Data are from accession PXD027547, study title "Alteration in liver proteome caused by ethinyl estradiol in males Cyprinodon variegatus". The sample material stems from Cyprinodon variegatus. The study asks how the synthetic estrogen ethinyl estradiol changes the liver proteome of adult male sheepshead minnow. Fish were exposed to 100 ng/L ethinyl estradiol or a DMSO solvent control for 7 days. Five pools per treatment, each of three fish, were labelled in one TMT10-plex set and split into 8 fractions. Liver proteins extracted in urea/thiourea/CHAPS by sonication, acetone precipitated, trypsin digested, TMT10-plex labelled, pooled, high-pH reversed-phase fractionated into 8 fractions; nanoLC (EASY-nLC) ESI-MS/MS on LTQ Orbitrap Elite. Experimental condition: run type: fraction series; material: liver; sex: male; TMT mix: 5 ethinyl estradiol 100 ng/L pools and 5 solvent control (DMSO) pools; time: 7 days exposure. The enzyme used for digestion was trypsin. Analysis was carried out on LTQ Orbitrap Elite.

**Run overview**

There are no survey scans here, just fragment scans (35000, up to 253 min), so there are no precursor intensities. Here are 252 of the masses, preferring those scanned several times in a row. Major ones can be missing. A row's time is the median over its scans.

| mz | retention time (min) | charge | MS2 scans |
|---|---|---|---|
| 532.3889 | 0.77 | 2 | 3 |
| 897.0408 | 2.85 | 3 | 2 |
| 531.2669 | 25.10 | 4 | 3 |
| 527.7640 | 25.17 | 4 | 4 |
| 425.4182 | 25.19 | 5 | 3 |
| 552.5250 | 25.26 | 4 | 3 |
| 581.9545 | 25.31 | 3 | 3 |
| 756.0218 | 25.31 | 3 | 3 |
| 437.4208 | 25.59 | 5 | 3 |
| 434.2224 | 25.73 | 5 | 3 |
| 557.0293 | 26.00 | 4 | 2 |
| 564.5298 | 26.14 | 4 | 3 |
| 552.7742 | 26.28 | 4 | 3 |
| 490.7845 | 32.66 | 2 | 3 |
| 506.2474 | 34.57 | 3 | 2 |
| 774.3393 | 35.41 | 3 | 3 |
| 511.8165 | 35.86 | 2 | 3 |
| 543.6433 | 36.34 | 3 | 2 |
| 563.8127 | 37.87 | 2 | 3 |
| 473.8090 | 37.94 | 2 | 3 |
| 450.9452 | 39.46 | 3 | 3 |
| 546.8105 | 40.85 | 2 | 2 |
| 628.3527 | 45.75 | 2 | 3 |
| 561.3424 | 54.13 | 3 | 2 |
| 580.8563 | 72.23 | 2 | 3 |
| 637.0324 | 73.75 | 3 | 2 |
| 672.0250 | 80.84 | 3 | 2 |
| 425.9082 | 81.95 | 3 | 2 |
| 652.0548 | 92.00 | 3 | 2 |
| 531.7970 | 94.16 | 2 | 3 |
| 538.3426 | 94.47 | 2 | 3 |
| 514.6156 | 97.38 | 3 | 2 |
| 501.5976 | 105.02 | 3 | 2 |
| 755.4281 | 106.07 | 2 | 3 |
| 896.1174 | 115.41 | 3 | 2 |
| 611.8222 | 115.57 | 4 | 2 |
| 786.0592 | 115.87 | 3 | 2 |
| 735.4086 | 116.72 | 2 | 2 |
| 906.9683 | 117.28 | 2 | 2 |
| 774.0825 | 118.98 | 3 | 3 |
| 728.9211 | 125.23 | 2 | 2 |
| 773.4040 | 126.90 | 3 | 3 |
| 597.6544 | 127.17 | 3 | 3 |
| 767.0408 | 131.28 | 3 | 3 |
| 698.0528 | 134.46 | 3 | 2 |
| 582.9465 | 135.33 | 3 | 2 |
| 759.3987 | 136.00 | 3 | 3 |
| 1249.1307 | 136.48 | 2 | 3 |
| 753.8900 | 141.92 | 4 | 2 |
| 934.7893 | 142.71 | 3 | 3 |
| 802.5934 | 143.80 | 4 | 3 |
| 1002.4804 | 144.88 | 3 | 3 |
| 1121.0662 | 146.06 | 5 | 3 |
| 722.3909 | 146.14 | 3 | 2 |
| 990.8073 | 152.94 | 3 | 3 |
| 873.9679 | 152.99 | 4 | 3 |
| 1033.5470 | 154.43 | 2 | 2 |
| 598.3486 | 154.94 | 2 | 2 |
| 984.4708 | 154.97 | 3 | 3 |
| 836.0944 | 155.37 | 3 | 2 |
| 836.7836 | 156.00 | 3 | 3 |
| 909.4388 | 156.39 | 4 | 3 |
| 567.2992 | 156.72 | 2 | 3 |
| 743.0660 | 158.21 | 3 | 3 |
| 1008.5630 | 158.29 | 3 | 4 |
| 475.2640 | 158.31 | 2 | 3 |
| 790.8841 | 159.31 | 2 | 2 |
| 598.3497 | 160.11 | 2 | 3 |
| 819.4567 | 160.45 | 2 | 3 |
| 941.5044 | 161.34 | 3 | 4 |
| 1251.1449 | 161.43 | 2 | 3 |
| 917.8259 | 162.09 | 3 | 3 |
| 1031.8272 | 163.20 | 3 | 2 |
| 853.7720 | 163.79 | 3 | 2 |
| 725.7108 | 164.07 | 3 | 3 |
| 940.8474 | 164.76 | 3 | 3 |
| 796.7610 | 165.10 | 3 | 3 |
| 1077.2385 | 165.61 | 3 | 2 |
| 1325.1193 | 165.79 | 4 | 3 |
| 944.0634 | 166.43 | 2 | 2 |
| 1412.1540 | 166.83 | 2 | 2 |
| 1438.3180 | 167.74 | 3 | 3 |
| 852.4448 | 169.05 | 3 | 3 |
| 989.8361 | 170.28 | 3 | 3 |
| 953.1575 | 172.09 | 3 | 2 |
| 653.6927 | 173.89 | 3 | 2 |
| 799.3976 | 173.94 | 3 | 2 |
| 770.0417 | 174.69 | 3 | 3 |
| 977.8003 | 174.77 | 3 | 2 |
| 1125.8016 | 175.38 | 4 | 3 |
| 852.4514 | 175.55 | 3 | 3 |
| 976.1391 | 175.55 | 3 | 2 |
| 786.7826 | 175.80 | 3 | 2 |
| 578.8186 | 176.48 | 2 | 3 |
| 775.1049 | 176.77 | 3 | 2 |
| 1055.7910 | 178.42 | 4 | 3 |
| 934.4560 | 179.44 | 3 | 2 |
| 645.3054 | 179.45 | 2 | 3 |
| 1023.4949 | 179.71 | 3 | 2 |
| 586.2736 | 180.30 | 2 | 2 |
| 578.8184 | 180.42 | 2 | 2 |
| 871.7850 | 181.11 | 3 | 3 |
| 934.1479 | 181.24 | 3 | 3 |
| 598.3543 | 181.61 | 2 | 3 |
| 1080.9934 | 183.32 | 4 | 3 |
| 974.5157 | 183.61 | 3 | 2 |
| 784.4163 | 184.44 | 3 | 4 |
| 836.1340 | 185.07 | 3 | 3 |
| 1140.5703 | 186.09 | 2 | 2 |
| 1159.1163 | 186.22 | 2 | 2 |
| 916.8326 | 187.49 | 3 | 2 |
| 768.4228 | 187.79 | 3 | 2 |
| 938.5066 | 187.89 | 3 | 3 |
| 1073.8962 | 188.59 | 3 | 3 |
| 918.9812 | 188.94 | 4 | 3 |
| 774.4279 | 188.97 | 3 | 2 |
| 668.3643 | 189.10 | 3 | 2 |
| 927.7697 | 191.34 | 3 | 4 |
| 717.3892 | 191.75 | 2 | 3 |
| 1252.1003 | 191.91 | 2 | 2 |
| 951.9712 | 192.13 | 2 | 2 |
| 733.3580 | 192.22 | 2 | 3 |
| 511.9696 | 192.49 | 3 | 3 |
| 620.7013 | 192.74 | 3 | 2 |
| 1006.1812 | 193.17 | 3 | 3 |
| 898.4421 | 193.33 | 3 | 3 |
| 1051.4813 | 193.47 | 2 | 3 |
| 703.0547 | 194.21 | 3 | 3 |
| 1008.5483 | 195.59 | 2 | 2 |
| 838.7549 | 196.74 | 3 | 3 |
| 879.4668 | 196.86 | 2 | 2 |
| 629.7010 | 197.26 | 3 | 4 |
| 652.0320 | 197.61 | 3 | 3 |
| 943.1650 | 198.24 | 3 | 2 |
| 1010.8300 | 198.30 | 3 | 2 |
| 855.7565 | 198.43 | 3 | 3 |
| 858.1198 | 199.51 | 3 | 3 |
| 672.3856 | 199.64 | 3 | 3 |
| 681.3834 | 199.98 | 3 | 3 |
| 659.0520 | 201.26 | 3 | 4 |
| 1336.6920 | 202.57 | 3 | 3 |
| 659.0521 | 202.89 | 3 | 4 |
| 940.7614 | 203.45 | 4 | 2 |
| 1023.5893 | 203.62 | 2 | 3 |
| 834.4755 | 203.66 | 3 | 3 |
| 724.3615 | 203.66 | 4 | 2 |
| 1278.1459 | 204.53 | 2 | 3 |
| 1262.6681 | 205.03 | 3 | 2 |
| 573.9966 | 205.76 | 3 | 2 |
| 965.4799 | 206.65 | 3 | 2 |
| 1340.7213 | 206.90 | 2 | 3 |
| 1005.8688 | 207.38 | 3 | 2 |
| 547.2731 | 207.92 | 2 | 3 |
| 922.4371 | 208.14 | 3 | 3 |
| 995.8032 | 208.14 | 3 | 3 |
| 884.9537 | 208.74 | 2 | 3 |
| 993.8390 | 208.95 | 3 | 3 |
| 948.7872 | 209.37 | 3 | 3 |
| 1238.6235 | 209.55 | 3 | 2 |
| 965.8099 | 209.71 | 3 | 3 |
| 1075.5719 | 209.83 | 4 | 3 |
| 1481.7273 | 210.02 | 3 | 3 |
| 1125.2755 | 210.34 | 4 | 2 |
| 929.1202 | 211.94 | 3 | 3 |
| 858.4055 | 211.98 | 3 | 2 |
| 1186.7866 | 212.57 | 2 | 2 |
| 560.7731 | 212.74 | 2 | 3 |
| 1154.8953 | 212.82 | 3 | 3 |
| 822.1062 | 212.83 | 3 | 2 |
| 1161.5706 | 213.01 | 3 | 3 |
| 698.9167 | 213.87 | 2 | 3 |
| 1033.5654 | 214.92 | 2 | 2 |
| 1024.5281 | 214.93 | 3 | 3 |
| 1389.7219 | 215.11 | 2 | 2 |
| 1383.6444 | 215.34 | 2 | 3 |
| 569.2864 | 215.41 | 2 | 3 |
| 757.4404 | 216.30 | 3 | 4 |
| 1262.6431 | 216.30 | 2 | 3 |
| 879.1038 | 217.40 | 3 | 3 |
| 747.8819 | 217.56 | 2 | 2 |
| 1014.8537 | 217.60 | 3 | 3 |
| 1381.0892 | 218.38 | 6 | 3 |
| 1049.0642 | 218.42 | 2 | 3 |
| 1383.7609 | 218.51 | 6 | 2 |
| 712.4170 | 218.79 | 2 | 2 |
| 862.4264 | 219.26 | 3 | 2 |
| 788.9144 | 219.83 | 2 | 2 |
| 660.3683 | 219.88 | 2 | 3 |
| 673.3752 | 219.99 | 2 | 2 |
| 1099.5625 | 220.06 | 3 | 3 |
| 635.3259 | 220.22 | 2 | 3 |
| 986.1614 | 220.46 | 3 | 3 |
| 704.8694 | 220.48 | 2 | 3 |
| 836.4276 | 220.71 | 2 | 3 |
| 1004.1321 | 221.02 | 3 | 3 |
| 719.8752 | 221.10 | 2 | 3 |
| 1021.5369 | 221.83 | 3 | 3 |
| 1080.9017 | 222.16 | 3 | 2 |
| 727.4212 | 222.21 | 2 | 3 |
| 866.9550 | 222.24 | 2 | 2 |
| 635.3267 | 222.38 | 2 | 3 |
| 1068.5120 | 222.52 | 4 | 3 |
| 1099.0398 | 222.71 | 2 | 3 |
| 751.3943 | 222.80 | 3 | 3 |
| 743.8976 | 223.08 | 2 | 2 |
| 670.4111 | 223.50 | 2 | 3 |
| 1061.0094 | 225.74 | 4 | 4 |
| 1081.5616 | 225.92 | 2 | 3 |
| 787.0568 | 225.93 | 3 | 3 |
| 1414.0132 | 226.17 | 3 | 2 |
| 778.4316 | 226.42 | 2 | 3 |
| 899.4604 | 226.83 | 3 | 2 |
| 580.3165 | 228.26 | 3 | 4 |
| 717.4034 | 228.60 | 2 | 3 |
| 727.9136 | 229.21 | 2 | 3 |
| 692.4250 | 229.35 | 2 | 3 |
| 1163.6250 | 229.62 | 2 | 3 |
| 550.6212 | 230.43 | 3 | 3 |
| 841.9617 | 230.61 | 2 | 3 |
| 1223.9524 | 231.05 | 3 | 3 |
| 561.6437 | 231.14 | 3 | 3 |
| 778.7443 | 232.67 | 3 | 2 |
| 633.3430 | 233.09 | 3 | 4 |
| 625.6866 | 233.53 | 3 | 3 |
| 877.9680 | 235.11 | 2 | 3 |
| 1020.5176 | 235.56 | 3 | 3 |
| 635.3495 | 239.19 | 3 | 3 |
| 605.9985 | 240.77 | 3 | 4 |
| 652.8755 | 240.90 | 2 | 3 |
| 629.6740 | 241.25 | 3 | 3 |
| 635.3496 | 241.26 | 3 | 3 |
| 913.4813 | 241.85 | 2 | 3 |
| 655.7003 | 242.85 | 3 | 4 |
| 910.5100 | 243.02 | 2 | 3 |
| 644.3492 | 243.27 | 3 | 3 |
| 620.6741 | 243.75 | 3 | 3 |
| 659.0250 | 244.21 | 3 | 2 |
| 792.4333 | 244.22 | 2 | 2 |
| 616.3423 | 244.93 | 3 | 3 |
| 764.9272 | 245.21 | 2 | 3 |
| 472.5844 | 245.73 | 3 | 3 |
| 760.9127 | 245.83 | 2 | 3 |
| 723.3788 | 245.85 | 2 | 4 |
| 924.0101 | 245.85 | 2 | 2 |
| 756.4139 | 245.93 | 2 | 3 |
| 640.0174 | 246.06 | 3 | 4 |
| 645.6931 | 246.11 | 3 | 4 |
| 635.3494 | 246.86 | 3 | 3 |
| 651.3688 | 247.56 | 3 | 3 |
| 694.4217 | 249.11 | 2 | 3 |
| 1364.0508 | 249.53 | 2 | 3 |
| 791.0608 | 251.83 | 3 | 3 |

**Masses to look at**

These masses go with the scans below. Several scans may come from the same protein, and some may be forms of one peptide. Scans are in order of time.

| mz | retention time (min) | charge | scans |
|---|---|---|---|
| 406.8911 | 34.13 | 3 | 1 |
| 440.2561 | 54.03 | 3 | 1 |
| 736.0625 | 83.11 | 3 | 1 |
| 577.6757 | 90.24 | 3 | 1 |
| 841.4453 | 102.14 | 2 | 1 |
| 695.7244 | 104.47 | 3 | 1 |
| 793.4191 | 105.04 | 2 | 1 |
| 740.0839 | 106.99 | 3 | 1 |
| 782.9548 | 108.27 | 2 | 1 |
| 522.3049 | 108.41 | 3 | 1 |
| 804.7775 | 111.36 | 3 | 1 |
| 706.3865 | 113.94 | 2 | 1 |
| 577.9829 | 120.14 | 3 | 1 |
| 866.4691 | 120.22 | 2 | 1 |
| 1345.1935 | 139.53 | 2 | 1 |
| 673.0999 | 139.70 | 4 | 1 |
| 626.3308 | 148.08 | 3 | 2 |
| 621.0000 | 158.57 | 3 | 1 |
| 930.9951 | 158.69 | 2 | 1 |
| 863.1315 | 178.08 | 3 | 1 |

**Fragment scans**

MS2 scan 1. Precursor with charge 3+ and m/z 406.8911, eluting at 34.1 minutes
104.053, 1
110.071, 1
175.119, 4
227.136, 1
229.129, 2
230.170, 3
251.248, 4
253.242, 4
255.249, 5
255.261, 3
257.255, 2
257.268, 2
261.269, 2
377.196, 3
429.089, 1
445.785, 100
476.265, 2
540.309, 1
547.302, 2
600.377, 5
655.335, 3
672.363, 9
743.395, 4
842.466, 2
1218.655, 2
First choice: (+229.16)-RGNDAVMAR
Certainty: 99%
Runners-up: n/a
Peak annotations: 104.053 (imm. M) | 175.119 (y1) | 229.129 (y2-NH3) | 230.170 (tag ion) | 377.196 (y3) | 476.265 (y4) | 540.309 (b3-NH3) | 547.302 (y5) | 655.335 (b4-NH3) | 672.363 (b4) | 743.395 (b5) | 842.466 (b6) | 1218.655 (precursor)

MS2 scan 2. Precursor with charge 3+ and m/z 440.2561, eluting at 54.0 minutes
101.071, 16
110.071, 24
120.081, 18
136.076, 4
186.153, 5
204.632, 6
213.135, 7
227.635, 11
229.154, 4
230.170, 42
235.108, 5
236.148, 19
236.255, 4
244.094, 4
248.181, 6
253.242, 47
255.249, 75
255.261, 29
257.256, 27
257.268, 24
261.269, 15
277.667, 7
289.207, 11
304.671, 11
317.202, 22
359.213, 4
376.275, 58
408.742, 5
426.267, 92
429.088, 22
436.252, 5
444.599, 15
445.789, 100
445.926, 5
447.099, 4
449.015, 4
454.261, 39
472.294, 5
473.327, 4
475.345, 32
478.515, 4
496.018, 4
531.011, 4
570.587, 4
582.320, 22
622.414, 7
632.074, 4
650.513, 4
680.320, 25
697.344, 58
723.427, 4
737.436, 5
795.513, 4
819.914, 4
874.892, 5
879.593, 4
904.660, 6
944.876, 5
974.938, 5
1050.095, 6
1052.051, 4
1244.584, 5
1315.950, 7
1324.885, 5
First choice: (+229.16)-SHQDFVK(+229.16)
Certainty: 99%
Runners-up: n/a
Peak annotations: 101.071 (imm. Q) | 110.071 (imm. H) | 120.081 (imm. F) | 227.635 (b2++) | 230.170 (tag ion) | 244.094 (int(QD)) | 289.207 (a1) | 317.202 (b1) | 376.275 (y1) | 426.267 (a2) | 436.252 (b2-H2O) | 454.261 (b2) | 475.345 (y2) | 582.320 (b3) | 622.414 (y3) | 680.320 (b4-NH3) | 697.344 (b4) | 737.436 (y4)

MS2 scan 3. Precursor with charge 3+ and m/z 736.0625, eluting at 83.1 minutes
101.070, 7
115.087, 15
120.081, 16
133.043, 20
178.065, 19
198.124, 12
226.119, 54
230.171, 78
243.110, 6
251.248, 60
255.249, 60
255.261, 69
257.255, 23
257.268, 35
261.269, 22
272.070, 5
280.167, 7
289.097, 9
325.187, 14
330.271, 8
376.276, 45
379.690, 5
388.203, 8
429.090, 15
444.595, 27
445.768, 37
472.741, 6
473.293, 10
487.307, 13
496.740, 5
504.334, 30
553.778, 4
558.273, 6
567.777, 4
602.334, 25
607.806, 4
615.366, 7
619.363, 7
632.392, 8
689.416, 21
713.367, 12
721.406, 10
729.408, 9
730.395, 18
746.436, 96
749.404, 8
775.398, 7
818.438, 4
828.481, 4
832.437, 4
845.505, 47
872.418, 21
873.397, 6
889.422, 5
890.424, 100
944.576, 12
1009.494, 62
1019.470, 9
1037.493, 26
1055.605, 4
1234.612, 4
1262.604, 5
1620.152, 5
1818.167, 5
First choice: C(+57.02)QEK(+229.16)DFPQVVGGQQK(+229.16)
Certainty: 99%
Runners-up: n/a
Peak annotations: 101.070 (imm. Q) | 120.081 (imm. F) | 133.043 (a1) | 198.124 (int(PQ-CO)) | 226.119 (int(PQ)) | 230.171 (tag ion) | 243.110 (int(GGQ)) | 272.070 (b2-NH3) | 289.097 (b2) | 325.187 (int(PQV)) | 376.276 (y1) | 379.690 (b4-NH3++) | 388.203 (b4++) | 473.293 (int(K(+229.16)D)) | 487.307 (y2-NH3) | 504.334 (y2) | 567.777 (b7++) | 602.334 (int(EK(+229.16)D)) | 615.366 (y3-NH3) | 632.392 (y3) | 689.416 (y4) | 729.408 (y5-NH3) | 730.395 (int(QEK(+229.16)D)) | 746.436 (y5) | 749.404 (int(EK(+229.16)DF)) | 775.398 (b4) | 828.481 (y6-NH3) | 845.505 (y6) | 872.418 (b5-H2O) | 873.397 (b5-NH3) | 890.424 (b5) | 944.576 (y7) | 1009.494 (a6) | 1037.493 (b6) | 1055.605 (y8-NH3) | 1234.612 (a8) | 1262.604 (b8)

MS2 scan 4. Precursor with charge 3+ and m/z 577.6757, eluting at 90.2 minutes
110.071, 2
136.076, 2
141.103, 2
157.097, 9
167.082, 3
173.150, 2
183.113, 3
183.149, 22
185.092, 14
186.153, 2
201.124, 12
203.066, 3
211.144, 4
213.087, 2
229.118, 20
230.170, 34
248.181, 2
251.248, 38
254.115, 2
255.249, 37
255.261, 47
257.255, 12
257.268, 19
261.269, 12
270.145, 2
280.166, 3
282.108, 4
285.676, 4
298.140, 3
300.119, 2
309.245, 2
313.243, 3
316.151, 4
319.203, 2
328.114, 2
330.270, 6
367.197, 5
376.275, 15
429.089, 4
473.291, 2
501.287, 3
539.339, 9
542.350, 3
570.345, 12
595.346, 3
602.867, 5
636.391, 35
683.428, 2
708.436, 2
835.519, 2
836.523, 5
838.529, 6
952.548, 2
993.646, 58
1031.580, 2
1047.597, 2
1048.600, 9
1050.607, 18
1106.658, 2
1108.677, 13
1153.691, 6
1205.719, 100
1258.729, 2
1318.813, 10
First choice: LDSPLPDK(+229.16)PYK(+229.16)
Certainty: 99%
Runners-up: n/a
Peak annotations: 136.076 (imm. Y) | 157.097 (int(SP-CO)) | 167.082 (int(SP-H2O)) | 183.149 (int(PL-CO)) | 185.092 (int(SP)) | 201.124 (a2) | 203.066 (int(DS)) | 211.144 (int(PL)) | 213.087 (int(PD)) | 229.118 (b2) | 230.170 (tag ion) | 282.108 (int(DSP-H2O)) | 298.140 (b3-H2O) | 300.119 (int(DSP)) | 316.151 (b3) | 376.275 (y1) | 473.291 (int(DK(+229.16))) | 539.339 (y2) | 570.345 (int(PDK(+229.16))) | 636.391 (y3) | 683.428 (int(LPDK(+229.16))) | 708.436 (y8++) | 993.646 (y4) | 1108.677 (y5) | 1205.719 (y6) | 1318.813 (y7)

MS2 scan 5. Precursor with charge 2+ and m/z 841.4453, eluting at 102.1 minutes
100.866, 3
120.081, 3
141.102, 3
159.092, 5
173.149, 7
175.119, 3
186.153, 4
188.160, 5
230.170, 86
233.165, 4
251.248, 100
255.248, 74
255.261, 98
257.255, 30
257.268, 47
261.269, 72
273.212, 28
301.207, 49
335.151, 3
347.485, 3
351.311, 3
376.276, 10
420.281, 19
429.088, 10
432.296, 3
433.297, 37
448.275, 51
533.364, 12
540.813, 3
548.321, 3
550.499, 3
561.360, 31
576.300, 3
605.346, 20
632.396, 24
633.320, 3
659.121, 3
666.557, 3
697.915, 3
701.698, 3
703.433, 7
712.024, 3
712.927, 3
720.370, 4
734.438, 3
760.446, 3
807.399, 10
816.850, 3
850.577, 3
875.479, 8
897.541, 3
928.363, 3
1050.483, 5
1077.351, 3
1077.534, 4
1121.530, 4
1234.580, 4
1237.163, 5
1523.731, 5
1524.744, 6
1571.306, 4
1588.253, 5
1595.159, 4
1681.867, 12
First choice: (+229.16)-AFLAAGDSDGDGK(+229.16)
Certainty: 99%
Runners-up: n/a
Peak annotations: 120.081 (imm. F) | 230.170 (tag ion) | 273.212 (a1) | 301.207 (b1) | 376.276 (y1) | 420.281 (a2) | 433.297 (y2) | 448.275 (b2) | 533.364 (a3) | 548.321 (y3) | 561.360 (b3) | 605.346 (y4) | 632.396 (b4) | 703.433 (b5) | 720.370 (y5) | 760.446 (b6) | 807.399 (y6) | 875.479 (b7) | 1050.483 (y9) | 1077.534 (b9) | 1121.530 (y10) | 1681.867 (precursor)

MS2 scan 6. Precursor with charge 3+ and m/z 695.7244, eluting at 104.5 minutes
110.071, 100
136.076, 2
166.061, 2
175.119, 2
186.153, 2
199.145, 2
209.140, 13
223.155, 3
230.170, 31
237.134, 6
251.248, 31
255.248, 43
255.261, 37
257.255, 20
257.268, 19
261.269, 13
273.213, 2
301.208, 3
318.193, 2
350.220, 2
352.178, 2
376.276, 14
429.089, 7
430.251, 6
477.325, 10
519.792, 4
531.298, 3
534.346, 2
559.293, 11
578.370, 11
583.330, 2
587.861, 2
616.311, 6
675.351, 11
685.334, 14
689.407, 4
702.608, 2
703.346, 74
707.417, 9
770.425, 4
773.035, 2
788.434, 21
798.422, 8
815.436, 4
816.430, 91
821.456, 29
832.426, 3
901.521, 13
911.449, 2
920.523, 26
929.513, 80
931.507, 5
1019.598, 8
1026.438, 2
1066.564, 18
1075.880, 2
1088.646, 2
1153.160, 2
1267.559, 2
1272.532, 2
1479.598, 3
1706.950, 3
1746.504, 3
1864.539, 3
First choice: (+229.16)-AEEGSLLHVVNETTK(+229.16)
Certainty: 99%
Runners-up: n/a
Peak annotations: 110.071 (imm. H) | 199.145 (int(VV)) | 209.140 (int(HV-CO)) | 230.170 (tag ion) | 237.134 (int(HV)) | 273.213 (a1) | 301.208 (b1) | 350.220 (int(LHV)) | 376.276 (y1) | 430.251 (b2) | 477.325 (y2) | 531.298 (a3) | 559.293 (b3) | 578.370 (y3) | 583.330 (b9++) | 616.311 (b4) | 675.351 (a5) | 685.334 (b5-H2O) | 689.407 (y4-H2O) | 703.346 (b5) | 707.417 (y4) | 788.434 (a6) | 798.422 (b6-H2O) | 816.430 (b6) | 821.456 (y5) | 901.521 (a7) | 920.523 (y6) | 929.513 (b7) | 1019.598 (y7) | 1066.564 (b8)

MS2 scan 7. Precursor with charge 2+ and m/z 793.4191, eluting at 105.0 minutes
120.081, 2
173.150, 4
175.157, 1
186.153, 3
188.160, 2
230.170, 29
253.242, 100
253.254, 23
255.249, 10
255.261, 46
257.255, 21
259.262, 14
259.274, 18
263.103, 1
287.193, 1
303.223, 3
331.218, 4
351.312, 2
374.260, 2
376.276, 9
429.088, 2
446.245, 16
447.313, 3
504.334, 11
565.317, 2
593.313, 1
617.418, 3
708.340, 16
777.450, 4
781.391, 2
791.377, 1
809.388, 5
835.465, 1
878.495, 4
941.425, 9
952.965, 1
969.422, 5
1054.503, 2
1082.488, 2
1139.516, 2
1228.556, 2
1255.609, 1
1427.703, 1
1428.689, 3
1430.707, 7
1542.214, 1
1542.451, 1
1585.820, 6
First choice: (+229.16)-TDFDTC(+57.02)LGAK(+229.16)
Certainty: 99%
Runners-up: n/a
Peak annotations: 120.081 (imm. F) | 230.170 (tag ion) | 303.223 (a1) | 331.218 (b1) | 376.276 (y1) | 446.245 (b2) | 447.313 (y2) | 504.334 (y3) | 565.317 (a3) | 593.313 (b3) | 617.418 (y4) | 708.340 (b4) | 777.450 (y5) | 781.391 (a5) | 791.377 (b5-H2O) | 809.388 (b5) | 878.495 (y6) | 941.425 (a6) | 969.422 (b6) | 1139.516 (b8) | 1255.609 (y9) | 1585.820 (precursor)

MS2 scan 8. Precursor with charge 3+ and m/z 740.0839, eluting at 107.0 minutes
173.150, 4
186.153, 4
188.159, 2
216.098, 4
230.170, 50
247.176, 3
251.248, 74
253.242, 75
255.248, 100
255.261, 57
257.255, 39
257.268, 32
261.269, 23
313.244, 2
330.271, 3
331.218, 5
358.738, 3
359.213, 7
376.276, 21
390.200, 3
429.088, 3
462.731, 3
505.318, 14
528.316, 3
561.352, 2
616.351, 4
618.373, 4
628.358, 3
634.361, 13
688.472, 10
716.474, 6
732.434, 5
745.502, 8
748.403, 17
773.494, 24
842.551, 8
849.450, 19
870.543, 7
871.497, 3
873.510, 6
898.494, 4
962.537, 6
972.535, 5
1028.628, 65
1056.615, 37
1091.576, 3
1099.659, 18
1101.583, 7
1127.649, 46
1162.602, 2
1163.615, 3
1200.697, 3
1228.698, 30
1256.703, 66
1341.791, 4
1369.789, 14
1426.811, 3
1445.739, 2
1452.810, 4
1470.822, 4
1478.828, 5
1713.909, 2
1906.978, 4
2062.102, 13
First choice: (+229.16)-EK(+229.16)GPWAELTNEEK(+229.16)
Certainty: 99%
Runners-up: n/a
Peak annotations: 230.170 (tag ion) | 331.218 (a1) | 358.738 (b2++) | 359.213 (b1) | 376.276 (y1) | 505.318 (y2) | 616.351 (y3-H2O) | 634.361 (y3) | 688.472 (a2) | 716.474 (b2) | 745.502 (a3) | 748.403 (y4) | 773.494 (b3) | 842.551 (a4) | 849.450 (y5) | 870.543 (b4) | 962.537 (y6) | 1028.628 (a5) | 1056.615 (b5) | 1091.576 (y7) | 1099.659 (a6) | 1127.649 (b6) | 1162.602 (y8) | 1163.615 (y8 isotope) | 1256.703 (b7) | 1341.791 (a8) | 1369.789 (b8) | 1445.739 (y10) | 1452.810 (b9-H2O) | 1470.822 (b9) | 1713.909 (b11)

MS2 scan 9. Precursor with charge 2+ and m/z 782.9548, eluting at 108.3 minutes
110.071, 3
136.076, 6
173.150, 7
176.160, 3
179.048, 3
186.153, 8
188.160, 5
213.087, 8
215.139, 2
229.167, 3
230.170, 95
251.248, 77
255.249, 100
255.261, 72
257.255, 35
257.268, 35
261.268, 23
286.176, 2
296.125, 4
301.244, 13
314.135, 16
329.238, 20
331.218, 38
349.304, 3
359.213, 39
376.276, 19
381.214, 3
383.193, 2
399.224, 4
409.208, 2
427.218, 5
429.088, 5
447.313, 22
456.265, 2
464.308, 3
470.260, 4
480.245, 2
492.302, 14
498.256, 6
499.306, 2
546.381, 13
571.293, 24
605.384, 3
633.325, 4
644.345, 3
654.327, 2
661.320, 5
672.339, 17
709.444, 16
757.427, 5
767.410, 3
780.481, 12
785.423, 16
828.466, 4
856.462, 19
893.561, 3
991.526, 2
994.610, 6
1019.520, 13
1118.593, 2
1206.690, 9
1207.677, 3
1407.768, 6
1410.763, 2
First choice: (+229.16)-EPDTLAYVAK(+229.16)
Certainty: 99%
Runners-up: n/a
Peak annotations: 136.076 (imm. Y) | 230.170 (tag ion) | 286.176 (int(TLA)) | 296.125 (int(PDT-H2O)) | 314.135 (int(PDT)) | 331.218 (a1) | 359.213 (b1) | 376.276 (y1) | 427.218 (int(PDTL)) | 447.313 (y2) | 456.265 (b2) | 498.256 (int(PDTLA)) | 546.381 (y3) | 571.293 (b3) | 644.345 (a4) | 654.327 (b4-H2O) | 661.320 (int(PDTLAY)) | 672.339 (b4) | 709.444 (y4) | 757.427 (a5) | 767.410 (b5-H2O) | 780.481 (y5) | 785.423 (b5) | 828.466 (a6) | 856.462 (b6) | 893.561 (y6) | 991.526 (a7) | 994.610 (y7) | 1019.520 (b7) | 1118.593 (b8) | 1206.690 (y9)

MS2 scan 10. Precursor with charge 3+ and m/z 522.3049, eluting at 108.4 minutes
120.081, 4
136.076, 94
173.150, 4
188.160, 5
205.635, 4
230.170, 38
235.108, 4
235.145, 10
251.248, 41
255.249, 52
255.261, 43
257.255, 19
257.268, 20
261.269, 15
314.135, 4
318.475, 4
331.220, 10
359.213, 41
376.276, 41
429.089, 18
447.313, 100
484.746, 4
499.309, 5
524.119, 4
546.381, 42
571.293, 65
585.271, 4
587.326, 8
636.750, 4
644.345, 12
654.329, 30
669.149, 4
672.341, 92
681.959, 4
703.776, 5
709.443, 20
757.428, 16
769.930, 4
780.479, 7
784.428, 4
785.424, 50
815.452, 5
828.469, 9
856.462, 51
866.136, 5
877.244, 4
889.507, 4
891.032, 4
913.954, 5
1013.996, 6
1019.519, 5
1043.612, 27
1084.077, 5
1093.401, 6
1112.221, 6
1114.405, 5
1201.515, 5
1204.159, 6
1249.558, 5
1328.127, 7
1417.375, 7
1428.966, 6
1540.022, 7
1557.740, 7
The same neutral mass as scan 9, at another charge and at about the same time. The peaks in common include scan 9's b5, b6, b7, y1, y2, y3, y4 and y5.
First choice: (+229.16)-EPDTLAYVAK(+229.16)
Certainty: 99%
Runners-up: n/a
Peak annotations: 136.076 (imm. Y) | 230.170 (tag ion) | 235.108 (int(AY)) | 314.135 (int(PDT)) | 331.220 (a1) | 359.213 (b1) | 376.276 (y1) | 447.313 (y2) | 546.381 (y3) | 571.293 (b3) | 644.345 (a4) | 654.329 (b4-H2O) | 672.341 (b4) | 709.443 (y4) | 757.428 (a5) | 780.479 (y5) | 785.424 (b5) | 828.469 (a6) | 856.462 (b6) | 1019.519 (b7)

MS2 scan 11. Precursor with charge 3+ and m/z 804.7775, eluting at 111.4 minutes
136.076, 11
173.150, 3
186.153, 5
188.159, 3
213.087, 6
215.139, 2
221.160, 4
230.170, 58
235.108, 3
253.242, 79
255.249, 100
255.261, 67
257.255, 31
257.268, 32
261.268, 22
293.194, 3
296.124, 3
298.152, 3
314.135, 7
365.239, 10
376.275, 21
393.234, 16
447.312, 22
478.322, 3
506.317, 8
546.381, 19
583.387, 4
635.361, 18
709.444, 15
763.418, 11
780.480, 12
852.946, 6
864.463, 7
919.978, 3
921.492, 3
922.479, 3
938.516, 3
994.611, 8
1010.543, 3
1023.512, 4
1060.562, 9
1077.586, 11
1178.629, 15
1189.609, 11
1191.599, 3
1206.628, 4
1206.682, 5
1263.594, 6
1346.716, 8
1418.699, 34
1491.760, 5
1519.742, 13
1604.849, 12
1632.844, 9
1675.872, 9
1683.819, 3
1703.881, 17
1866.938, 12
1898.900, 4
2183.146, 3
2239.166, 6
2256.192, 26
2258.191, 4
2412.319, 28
Relative to scan 9, this peptide measures about 847.42 Da heavier. Shared peaks include that scan's y1, y2, y3, y4, y5, y7 and y9. Moved by the same mass: scan 9's b1 to 1206.628 (b8 here), b3 to 1418.699 (b10 here), b4 to 1519.742 (b11 here), b5 to 1632.844 (b12 here), b6 to 1703.881 (b13 here).
First choice: (+229.16)-YLEQTGREPDTLAYVAK(+229.16)
Certainty: 99%
Runners-up: n/a
Peak annotations: 136.076 (imm. Y) | 230.170 (tag ion) | 296.124 (int(PDT-H2O)) | 314.135 (int(PDT)) | 365.239 (a1) | 376.275 (y1) | 393.234 (b1) | 447.312 (y2) | 478.322 (a2) | 506.317 (b2) | 546.381 (y3) | 635.361 (b3) | 709.444 (y4) | 763.418 (b4) | 780.480 (y5) | 864.463 (b5) | 921.492 (b6) | 994.611 (y7) | 1010.543 (y16++) | 1060.562 (b7-NH3) | 1077.586 (b7) | 1178.629 (a8) | 1189.609 (b8-NH3) | 1206.628 (b8) | 1206.682 (y9) | 1418.699 (b10) | 1491.760 (a11) | 1519.742 (b11) | 1604.849 (a12) | 1632.844 (b12) | 1675.872 (a13) | 1703.881 (b13) | 1866.938 (b14) | 2412.319 (precursor)

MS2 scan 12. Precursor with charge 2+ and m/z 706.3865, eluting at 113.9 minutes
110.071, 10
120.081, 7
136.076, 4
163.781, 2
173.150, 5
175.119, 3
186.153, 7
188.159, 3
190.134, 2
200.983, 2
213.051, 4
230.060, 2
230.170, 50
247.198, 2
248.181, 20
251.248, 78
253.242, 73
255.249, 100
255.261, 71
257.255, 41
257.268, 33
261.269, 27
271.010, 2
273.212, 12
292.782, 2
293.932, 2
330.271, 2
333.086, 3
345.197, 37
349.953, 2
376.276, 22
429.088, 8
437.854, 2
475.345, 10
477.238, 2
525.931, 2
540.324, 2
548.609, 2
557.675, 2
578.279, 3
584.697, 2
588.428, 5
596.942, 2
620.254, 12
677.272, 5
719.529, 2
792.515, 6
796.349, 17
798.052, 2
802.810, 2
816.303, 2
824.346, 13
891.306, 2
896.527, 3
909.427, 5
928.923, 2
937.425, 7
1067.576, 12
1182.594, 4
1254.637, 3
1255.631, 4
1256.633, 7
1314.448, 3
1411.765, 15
First choice: (+229.16)-N(+0.98)C(+57.02)DGFLVK(+229.16)
Certainty: 99%
Runners-up: n/a
Peak annotations: 120.081 (imm. F) | 230.170 (tag ion) | 345.197 (b1) | 376.276 (y1) | 475.345 (y2) | 477.238 (a2) | 588.428 (y3) | 620.254 (b3) | 677.272 (b4) | 792.515 (y5) | 796.349 (a5) | 824.346 (b5) | 909.427 (a6) | 937.425 (b6) | 1067.576 (y7) | 1411.765 (precursor)

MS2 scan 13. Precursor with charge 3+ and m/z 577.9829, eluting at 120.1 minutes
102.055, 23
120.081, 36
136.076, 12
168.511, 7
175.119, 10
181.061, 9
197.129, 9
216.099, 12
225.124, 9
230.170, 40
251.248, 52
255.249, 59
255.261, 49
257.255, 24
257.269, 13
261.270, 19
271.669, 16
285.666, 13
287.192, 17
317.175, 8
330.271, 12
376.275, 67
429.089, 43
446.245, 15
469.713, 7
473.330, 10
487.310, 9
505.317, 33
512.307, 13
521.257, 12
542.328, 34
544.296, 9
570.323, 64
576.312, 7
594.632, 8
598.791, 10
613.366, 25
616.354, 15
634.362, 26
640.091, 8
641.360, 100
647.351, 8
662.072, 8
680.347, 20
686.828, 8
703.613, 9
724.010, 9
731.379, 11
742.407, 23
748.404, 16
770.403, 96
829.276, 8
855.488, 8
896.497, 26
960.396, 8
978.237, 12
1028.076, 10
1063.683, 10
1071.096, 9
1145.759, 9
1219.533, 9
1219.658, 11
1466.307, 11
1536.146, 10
Compared with scan 8, the neutral mass is about 486.30 Da lighter. The peaks in common include scan 8's y1, y2, y3 and y4. Shifted by that mass: that scan's b3 to 287.192 (b1 here), b5 to 570.323 (b3 here), b6 to 641.360 (b4 here), b7 to 770.403 (b5 here).
First choice: (+229.16)-GPWAELTNEEK(+229.16)
Certainty: 99%
Runners-up: n/a
Peak annotations: 102.055 (imm. E) | 230.170 (tag ion) | 287.192 (b1) | 376.275 (y1) | 487.310 (y2-H2O) | 505.317 (y2) | 542.328 (a3) | 570.323 (b3) | 613.366 (a4) | 616.354 (y3-H2O) | 634.362 (y3) | 641.360 (b4) | 731.379 (y4-NH3) | 742.407 (a5) | 748.404 (y4) | 770.403 (b5)

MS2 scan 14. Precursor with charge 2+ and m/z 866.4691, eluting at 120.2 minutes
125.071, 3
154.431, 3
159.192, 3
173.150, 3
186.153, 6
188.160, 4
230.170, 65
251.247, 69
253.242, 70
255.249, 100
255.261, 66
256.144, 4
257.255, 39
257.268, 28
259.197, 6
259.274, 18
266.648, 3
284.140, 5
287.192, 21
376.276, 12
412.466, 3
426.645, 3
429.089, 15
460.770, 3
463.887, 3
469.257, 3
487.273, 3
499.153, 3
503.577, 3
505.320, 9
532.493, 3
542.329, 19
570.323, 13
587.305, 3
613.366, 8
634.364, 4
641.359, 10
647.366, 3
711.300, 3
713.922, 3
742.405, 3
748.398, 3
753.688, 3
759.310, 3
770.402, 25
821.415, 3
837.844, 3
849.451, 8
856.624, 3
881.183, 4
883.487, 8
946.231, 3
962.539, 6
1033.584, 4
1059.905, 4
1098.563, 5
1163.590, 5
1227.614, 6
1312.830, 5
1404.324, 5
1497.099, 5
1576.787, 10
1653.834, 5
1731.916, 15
The same neutral mass as scan 13, in a different charge state and at about the same time. Recurring here: that scan's b1, b3, b4, b5, y1, y2, y3 and y4.
First choice: (+229.16)-GPWAELTNEEK(+229.16)
Certainty: 99%
Runners-up: n/a
Peak annotations: 230.170 (tag ion) | 259.197 (a1) | 287.192 (b1) | 376.276 (y1) | 505.320 (y2) | 542.329 (a3) | 570.323 (b3) | 613.366 (a4) | 634.364 (y3) | 641.359 (b4) | 742.405 (a5) | 748.398 (y4) | 770.402 (b5) | 849.451 (y5) | 883.487 (b6) | 962.539 (y6) | 1098.563 (b8) | 1227.614 (b9)

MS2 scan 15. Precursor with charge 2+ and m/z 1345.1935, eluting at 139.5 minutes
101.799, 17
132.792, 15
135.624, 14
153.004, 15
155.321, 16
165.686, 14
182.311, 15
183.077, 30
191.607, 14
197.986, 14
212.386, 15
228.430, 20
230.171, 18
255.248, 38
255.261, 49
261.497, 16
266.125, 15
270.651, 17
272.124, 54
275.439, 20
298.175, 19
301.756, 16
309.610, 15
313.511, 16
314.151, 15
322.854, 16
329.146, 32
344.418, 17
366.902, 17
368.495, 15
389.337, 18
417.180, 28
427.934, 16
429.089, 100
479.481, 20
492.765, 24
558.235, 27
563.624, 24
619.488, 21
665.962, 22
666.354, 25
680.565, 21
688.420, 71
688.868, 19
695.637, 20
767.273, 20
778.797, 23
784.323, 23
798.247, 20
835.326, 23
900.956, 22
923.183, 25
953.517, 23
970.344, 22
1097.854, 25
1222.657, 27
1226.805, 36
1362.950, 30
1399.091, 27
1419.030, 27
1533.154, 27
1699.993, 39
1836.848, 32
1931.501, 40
First choice: (+42.01)-SAAGNNPFQHIVEPLSPEAPSQK(+229.16)
Certainty: 60%
Runners-up: other 40%
Peak annotations: 183.077 (b2-H2O) | 230.171 (tag ion) | 272.124 (b3) | 329.146 (b4) | 688.420 (y4) | 784.323 (b8-NH3)

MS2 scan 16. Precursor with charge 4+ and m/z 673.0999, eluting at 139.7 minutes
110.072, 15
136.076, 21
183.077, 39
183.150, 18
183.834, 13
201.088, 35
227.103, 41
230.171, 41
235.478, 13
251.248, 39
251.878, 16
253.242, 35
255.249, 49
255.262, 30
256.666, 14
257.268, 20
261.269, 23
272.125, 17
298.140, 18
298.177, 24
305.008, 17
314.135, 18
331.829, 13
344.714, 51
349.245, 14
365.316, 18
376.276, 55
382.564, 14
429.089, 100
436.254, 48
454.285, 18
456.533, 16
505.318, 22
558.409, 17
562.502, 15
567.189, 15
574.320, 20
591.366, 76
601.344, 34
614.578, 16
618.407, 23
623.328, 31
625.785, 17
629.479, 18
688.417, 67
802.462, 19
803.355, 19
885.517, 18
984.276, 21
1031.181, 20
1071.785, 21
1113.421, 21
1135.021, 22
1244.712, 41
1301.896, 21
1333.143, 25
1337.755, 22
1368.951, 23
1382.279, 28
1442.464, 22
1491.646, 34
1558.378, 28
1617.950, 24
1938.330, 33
First choice: (+42.01)-SAAGNNPFQHIVEPLSPEAPSQK(+229.16)
Certainty: 60%
Runners-up: other 40%
Peak annotations: 110.072 (imm. H) | 183.077 (b2-H2O) | 201.088 (b2) | 230.171 (tag ion) | 272.125 (b3) | 298.140 (int(PEA)) | 298.177 (int(PLS)) | 314.135 (int(SPE)) | 344.714 (y4++) | 376.276 (y1) | 591.366 (y3) | 623.328 (int(PFQHI)) | 688.417 (y4)

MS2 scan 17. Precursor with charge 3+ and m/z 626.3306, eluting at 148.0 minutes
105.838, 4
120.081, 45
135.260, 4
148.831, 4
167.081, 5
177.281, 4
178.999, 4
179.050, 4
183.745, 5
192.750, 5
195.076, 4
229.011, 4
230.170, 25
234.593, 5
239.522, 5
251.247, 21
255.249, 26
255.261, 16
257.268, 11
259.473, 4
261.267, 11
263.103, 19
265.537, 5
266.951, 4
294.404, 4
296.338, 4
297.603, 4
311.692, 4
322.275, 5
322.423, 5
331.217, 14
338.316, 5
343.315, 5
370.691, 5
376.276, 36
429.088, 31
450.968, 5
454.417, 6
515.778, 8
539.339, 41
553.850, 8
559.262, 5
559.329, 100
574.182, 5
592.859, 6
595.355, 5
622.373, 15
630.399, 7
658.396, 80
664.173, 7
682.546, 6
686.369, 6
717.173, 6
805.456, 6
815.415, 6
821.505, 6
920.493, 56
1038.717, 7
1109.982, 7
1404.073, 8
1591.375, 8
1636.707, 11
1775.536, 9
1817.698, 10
First choice: (+229.16)-TLDVFDAAEM(+15.99)YK(+229.16)
Certainty: 99%
Runners-up: n/a
Peak annotations: 120.081 (imm. F) | 230.170 (tag ion) | 263.103 (int(FD)) | 331.217 (b1) | 376.276 (y1) | 539.339 (y2) | 559.329 (b3) | 622.373 (y3-CH4SO) | 630.399 (a4) | 658.396 (b4) | 686.369 (y3) | 805.456 (b5) | 815.415 (y4) | 920.493 (b6)

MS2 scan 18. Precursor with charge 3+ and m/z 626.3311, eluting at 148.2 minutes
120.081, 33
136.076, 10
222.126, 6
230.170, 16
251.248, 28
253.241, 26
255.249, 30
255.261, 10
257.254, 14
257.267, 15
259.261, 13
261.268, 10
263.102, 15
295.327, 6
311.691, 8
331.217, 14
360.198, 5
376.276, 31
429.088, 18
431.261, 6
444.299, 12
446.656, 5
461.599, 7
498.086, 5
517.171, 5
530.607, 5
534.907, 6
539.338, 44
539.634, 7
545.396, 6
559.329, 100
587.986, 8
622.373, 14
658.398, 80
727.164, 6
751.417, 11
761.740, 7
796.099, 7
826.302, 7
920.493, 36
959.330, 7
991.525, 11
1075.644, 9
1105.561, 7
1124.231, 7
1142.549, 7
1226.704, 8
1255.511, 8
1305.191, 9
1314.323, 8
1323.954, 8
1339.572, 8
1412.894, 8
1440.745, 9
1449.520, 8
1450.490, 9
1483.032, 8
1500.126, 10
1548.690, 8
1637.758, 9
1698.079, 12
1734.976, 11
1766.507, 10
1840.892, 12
Same precursor as scan 17 and at about the same time. The peaks in common include that scan's b1, b3, b4, b6, y1 and y2.
First choice: (+229.16)-TLDVFDAAEM(+15.99)YK(+229.16)
Certainty: 99%
Runners-up: n/a
Peak annotations: 120.081 (imm. F) | 136.076 (imm. Y) | 230.170 (tag ion) | 263.102 (int(FD)) | 331.217 (b1) | 376.276 (y1) | 444.299 (b2) | 539.338 (y2) | 559.329 (b3) | 622.373 (y3-CH4SO) | 658.398 (b4) | 751.417 (y4-CH4SO) | 920.493 (b6) | 991.525 (b7)

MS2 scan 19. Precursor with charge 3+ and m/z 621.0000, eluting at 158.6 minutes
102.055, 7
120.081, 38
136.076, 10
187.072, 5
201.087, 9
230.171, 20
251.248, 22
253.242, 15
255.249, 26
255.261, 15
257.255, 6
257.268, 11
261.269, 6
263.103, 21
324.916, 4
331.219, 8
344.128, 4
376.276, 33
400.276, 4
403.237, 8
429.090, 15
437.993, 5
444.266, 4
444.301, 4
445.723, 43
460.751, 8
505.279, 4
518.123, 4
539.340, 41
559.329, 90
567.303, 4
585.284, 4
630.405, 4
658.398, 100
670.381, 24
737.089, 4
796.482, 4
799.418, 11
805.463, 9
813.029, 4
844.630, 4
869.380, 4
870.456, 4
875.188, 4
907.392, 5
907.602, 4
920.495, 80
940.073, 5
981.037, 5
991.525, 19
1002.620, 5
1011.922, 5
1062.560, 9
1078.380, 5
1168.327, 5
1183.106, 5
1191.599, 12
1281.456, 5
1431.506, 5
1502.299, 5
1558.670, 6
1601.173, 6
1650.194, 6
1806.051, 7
Against scan 17, this peptide measures about 15.99 Da lighter. Recurring here: that scan's b1, b3, b4, b5, b6, y1 and y2. Shifted by that mass: that scan's y3 to 670.381, y4 to 799.418.
First choice: (+229.16)-TLDVFDAAEMYK(+229.16)
Certainty: 99%
Runners-up: n/a
Peak annotations: 102.055 (imm. E) | 120.081 (imm. F) | 136.076 (imm. Y) | 187.072 (int(DA)) | 201.087 (int(AE)) | 230.171 (tag ion) | 263.103 (int(FD)) | 331.219 (b1) | 376.276 (y1) | 444.301 (b2) | 539.340 (y2) | 559.329 (b3) | 630.405 (a4) | 658.398 (b4) | 670.381 (y3) | 799.418 (y4) | 805.463 (b5) | 870.456 (y5) | 920.495 (b6) | 991.525 (b7) | 1062.560 (b8) | 1191.599 (b9)

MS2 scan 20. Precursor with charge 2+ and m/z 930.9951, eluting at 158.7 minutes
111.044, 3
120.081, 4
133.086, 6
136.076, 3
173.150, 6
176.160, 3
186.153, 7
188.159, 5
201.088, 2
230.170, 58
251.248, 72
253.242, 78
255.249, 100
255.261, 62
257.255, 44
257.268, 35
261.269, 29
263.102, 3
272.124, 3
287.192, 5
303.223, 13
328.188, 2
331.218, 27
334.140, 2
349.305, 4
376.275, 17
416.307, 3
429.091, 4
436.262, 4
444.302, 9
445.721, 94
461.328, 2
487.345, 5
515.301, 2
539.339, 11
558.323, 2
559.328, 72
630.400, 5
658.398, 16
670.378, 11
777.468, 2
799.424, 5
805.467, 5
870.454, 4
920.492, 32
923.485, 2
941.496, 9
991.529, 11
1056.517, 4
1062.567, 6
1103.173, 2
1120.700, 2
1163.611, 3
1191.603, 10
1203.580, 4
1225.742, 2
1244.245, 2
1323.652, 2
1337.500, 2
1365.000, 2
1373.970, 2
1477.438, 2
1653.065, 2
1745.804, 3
Same neutral mass as scan 19, in a different charge state and at about the same time. The peaks in common include that scan's b7, b8, b9, y1, y2, y3, y4 and y5.
First choice: (+229.16)-TLDVFDAAEMYK(+229.16)
Certainty: 99%
Runners-up: n/a
Peak annotations: 120.081 (imm. F) | 136.076 (imm. Y) | 230.170 (tag ion) | 272.124 (int(AAE)) | 303.223 (a1) | 328.188 (int(LDV)) | 331.218 (b1) | 334.140 (int(FDA)) | 376.275 (y1) | 416.307 (a2) | 444.302 (b2) | 539.339 (y2) | 559.328 (b3) | 630.400 (a4) | 658.398 (b4) | 670.378 (y3) | 777.468 (a5) | 799.424 (y4) | 805.467 (b5) | 870.454 (y5) | 920.492 (b6) | 923.485 (y6-H2O) | 941.496 (y6) | 991.529 (b7) | 1056.517 (y7) | 1062.567 (b8) | 1163.611 (a9) | 1191.603 (b9)

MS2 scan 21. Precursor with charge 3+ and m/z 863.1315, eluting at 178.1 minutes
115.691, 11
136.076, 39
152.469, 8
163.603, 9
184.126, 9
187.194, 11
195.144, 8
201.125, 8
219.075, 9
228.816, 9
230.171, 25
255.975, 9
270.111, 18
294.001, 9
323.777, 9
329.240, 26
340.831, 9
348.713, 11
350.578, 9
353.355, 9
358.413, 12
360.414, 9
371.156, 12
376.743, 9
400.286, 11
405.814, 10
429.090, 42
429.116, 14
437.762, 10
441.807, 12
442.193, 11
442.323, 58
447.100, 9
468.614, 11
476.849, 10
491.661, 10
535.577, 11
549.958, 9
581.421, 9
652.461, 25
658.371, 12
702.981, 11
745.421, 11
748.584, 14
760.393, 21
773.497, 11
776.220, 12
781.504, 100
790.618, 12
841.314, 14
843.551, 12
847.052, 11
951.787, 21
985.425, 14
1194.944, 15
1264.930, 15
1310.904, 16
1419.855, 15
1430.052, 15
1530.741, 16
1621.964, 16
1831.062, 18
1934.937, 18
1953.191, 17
First choice: (+229.16)-VIPLEYLPGDTAESLGLTGQER
Certainty: 75%
Runners-up: other 25%
Peak annotations: 136.076 (imm. Y) | 230.171 (tag ion) | 270.111 (int(PGD)) | 329.240 (b1) | 371.156 (int(PGDT)) | 442.193 (int(PGDTA)) | 442.323 (b2) | 652.461 (b4) | 760.393 (y7) | 781.504 (b5) | 1530.741 (y15)

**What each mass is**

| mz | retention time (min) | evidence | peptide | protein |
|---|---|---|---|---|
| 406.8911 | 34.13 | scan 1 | (+229.16)-RGNDAVMAR | aconitate hydratase (A0A3Q2DEW0) |
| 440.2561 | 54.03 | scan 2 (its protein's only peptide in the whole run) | (+229.16)-SHQDFVK(+229.16) | Methylosome protein WDR77 (A0A3Q2CDF6) (rests on one peptide) |
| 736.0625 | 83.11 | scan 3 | C(+57.02)QEK(+229.16)DFPQVVGGQQK(+229.16) | Mitochondrial carrier homolog 2 (A0A3Q2E5F9) |
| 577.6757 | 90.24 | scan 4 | LDSPLPDK(+229.16)PYK(+229.16) | Cytochrome c oxidase subunit 4 (A0A3Q2GGP2) |
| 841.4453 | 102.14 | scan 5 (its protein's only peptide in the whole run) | (+229.16)-AFLAAGDSDGDGK(+229.16) | Parvalbumin (A0A3Q2D059) (rests on one peptide) |
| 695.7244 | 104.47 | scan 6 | (+229.16)-AEEGSLLHVVNETTK(+229.16) | Mitochondrial carrier homolog 2 (A0A3Q2E5F9) |
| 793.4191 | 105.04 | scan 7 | (+229.16)-TDFDTC(+57.02)LGAK(+229.16) | aconitate hydratase (A0A3Q2DEW0) |
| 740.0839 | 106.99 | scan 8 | (+229.16)-EK(+229.16)GPWAELTNEEK(+229.16) | Cytochrome c oxidase subunit 4 (A0A3Q2GGP2) |
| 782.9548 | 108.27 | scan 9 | (+229.16)-EPDTLAYVAK(+229.16) | aconitate hydratase (A0A3Q2DEW0) |
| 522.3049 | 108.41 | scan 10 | (+229.16)-EPDTLAYVAK(+229.16) | aconitate hydratase (A0A3Q2DEW0) |
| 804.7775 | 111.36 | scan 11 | (+229.16)-YLEQTGREPDTLAYVAK(+229.16) | aconitate hydratase (A0A3Q2DEW0) |
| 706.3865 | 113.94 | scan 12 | (+229.16)-N(+0.98)C(+57.02)DGFLVK(+229.16) | aconitate hydratase (A0A3Q2DEW0) |
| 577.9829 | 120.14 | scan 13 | (+229.16)-GPWAELTNEEK(+229.16) | Cytochrome c oxidase subunit 4 (A0A3Q2GGP2) |
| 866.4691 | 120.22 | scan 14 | (+229.16)-GPWAELTNEEK(+229.16) | Cytochrome c oxidase subunit 4 (A0A3Q2GGP2) |
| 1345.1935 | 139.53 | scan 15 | (+42.01)-SAAGNNPFQHIVEPLSPEAPSQK(+229.16) (uncertain) | aconitate hydratase (A0A3Q2DEW0), if the peptide is right |
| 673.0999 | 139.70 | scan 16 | (+42.01)-SAAGNNPFQHIVEPLSPEAPSQK(+229.16) (uncertain) | aconitate hydratase (A0A3Q2DEW0), if the peptide is right |
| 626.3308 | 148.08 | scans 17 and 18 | (+229.16)-TLDVFDAAEM(+15.99)YK(+229.16) | aconitate hydratase (A0A3Q2DEW0) |
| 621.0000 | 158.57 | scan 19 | (+229.16)-TLDVFDAAEMYK(+229.16) | aconitate hydratase (A0A3Q2DEW0) |
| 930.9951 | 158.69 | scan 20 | (+229.16)-TLDVFDAAEMYK(+229.16) | aconitate hydratase (A0A3Q2DEW0) |
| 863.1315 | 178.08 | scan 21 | (+229.16)-VIPLEYLPGDTAESLGLTGQER (uncertain) | aconitate hydratase (A0A3Q2DEW0), if the peptide is right |

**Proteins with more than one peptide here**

- Scans 1, 7, 9, 10, 11, 12, 17, 18, 19 and 20: 6 peptides of aconitate hydratase (A0A3Q2DEW0). These scans cover residues 53-60, 323-339, 391-400, 680-688 and 716-727 of its 857 residues. Scans 15, 16 and 21 may belong here too.
- Scans 3 and 6: 2 peptides of Mitochondrial carrier homolog 2 (A0A3Q2E5F9). These scans cover residues 95-124 of its 301 residues.
- Scans 4, 8, 13 and 14: 3 peptides of Cytochrome c oxidase subunit 4 (A0A3Q2GGP2). These scans cover residues 52-62 and 76-88 of its 178 residues.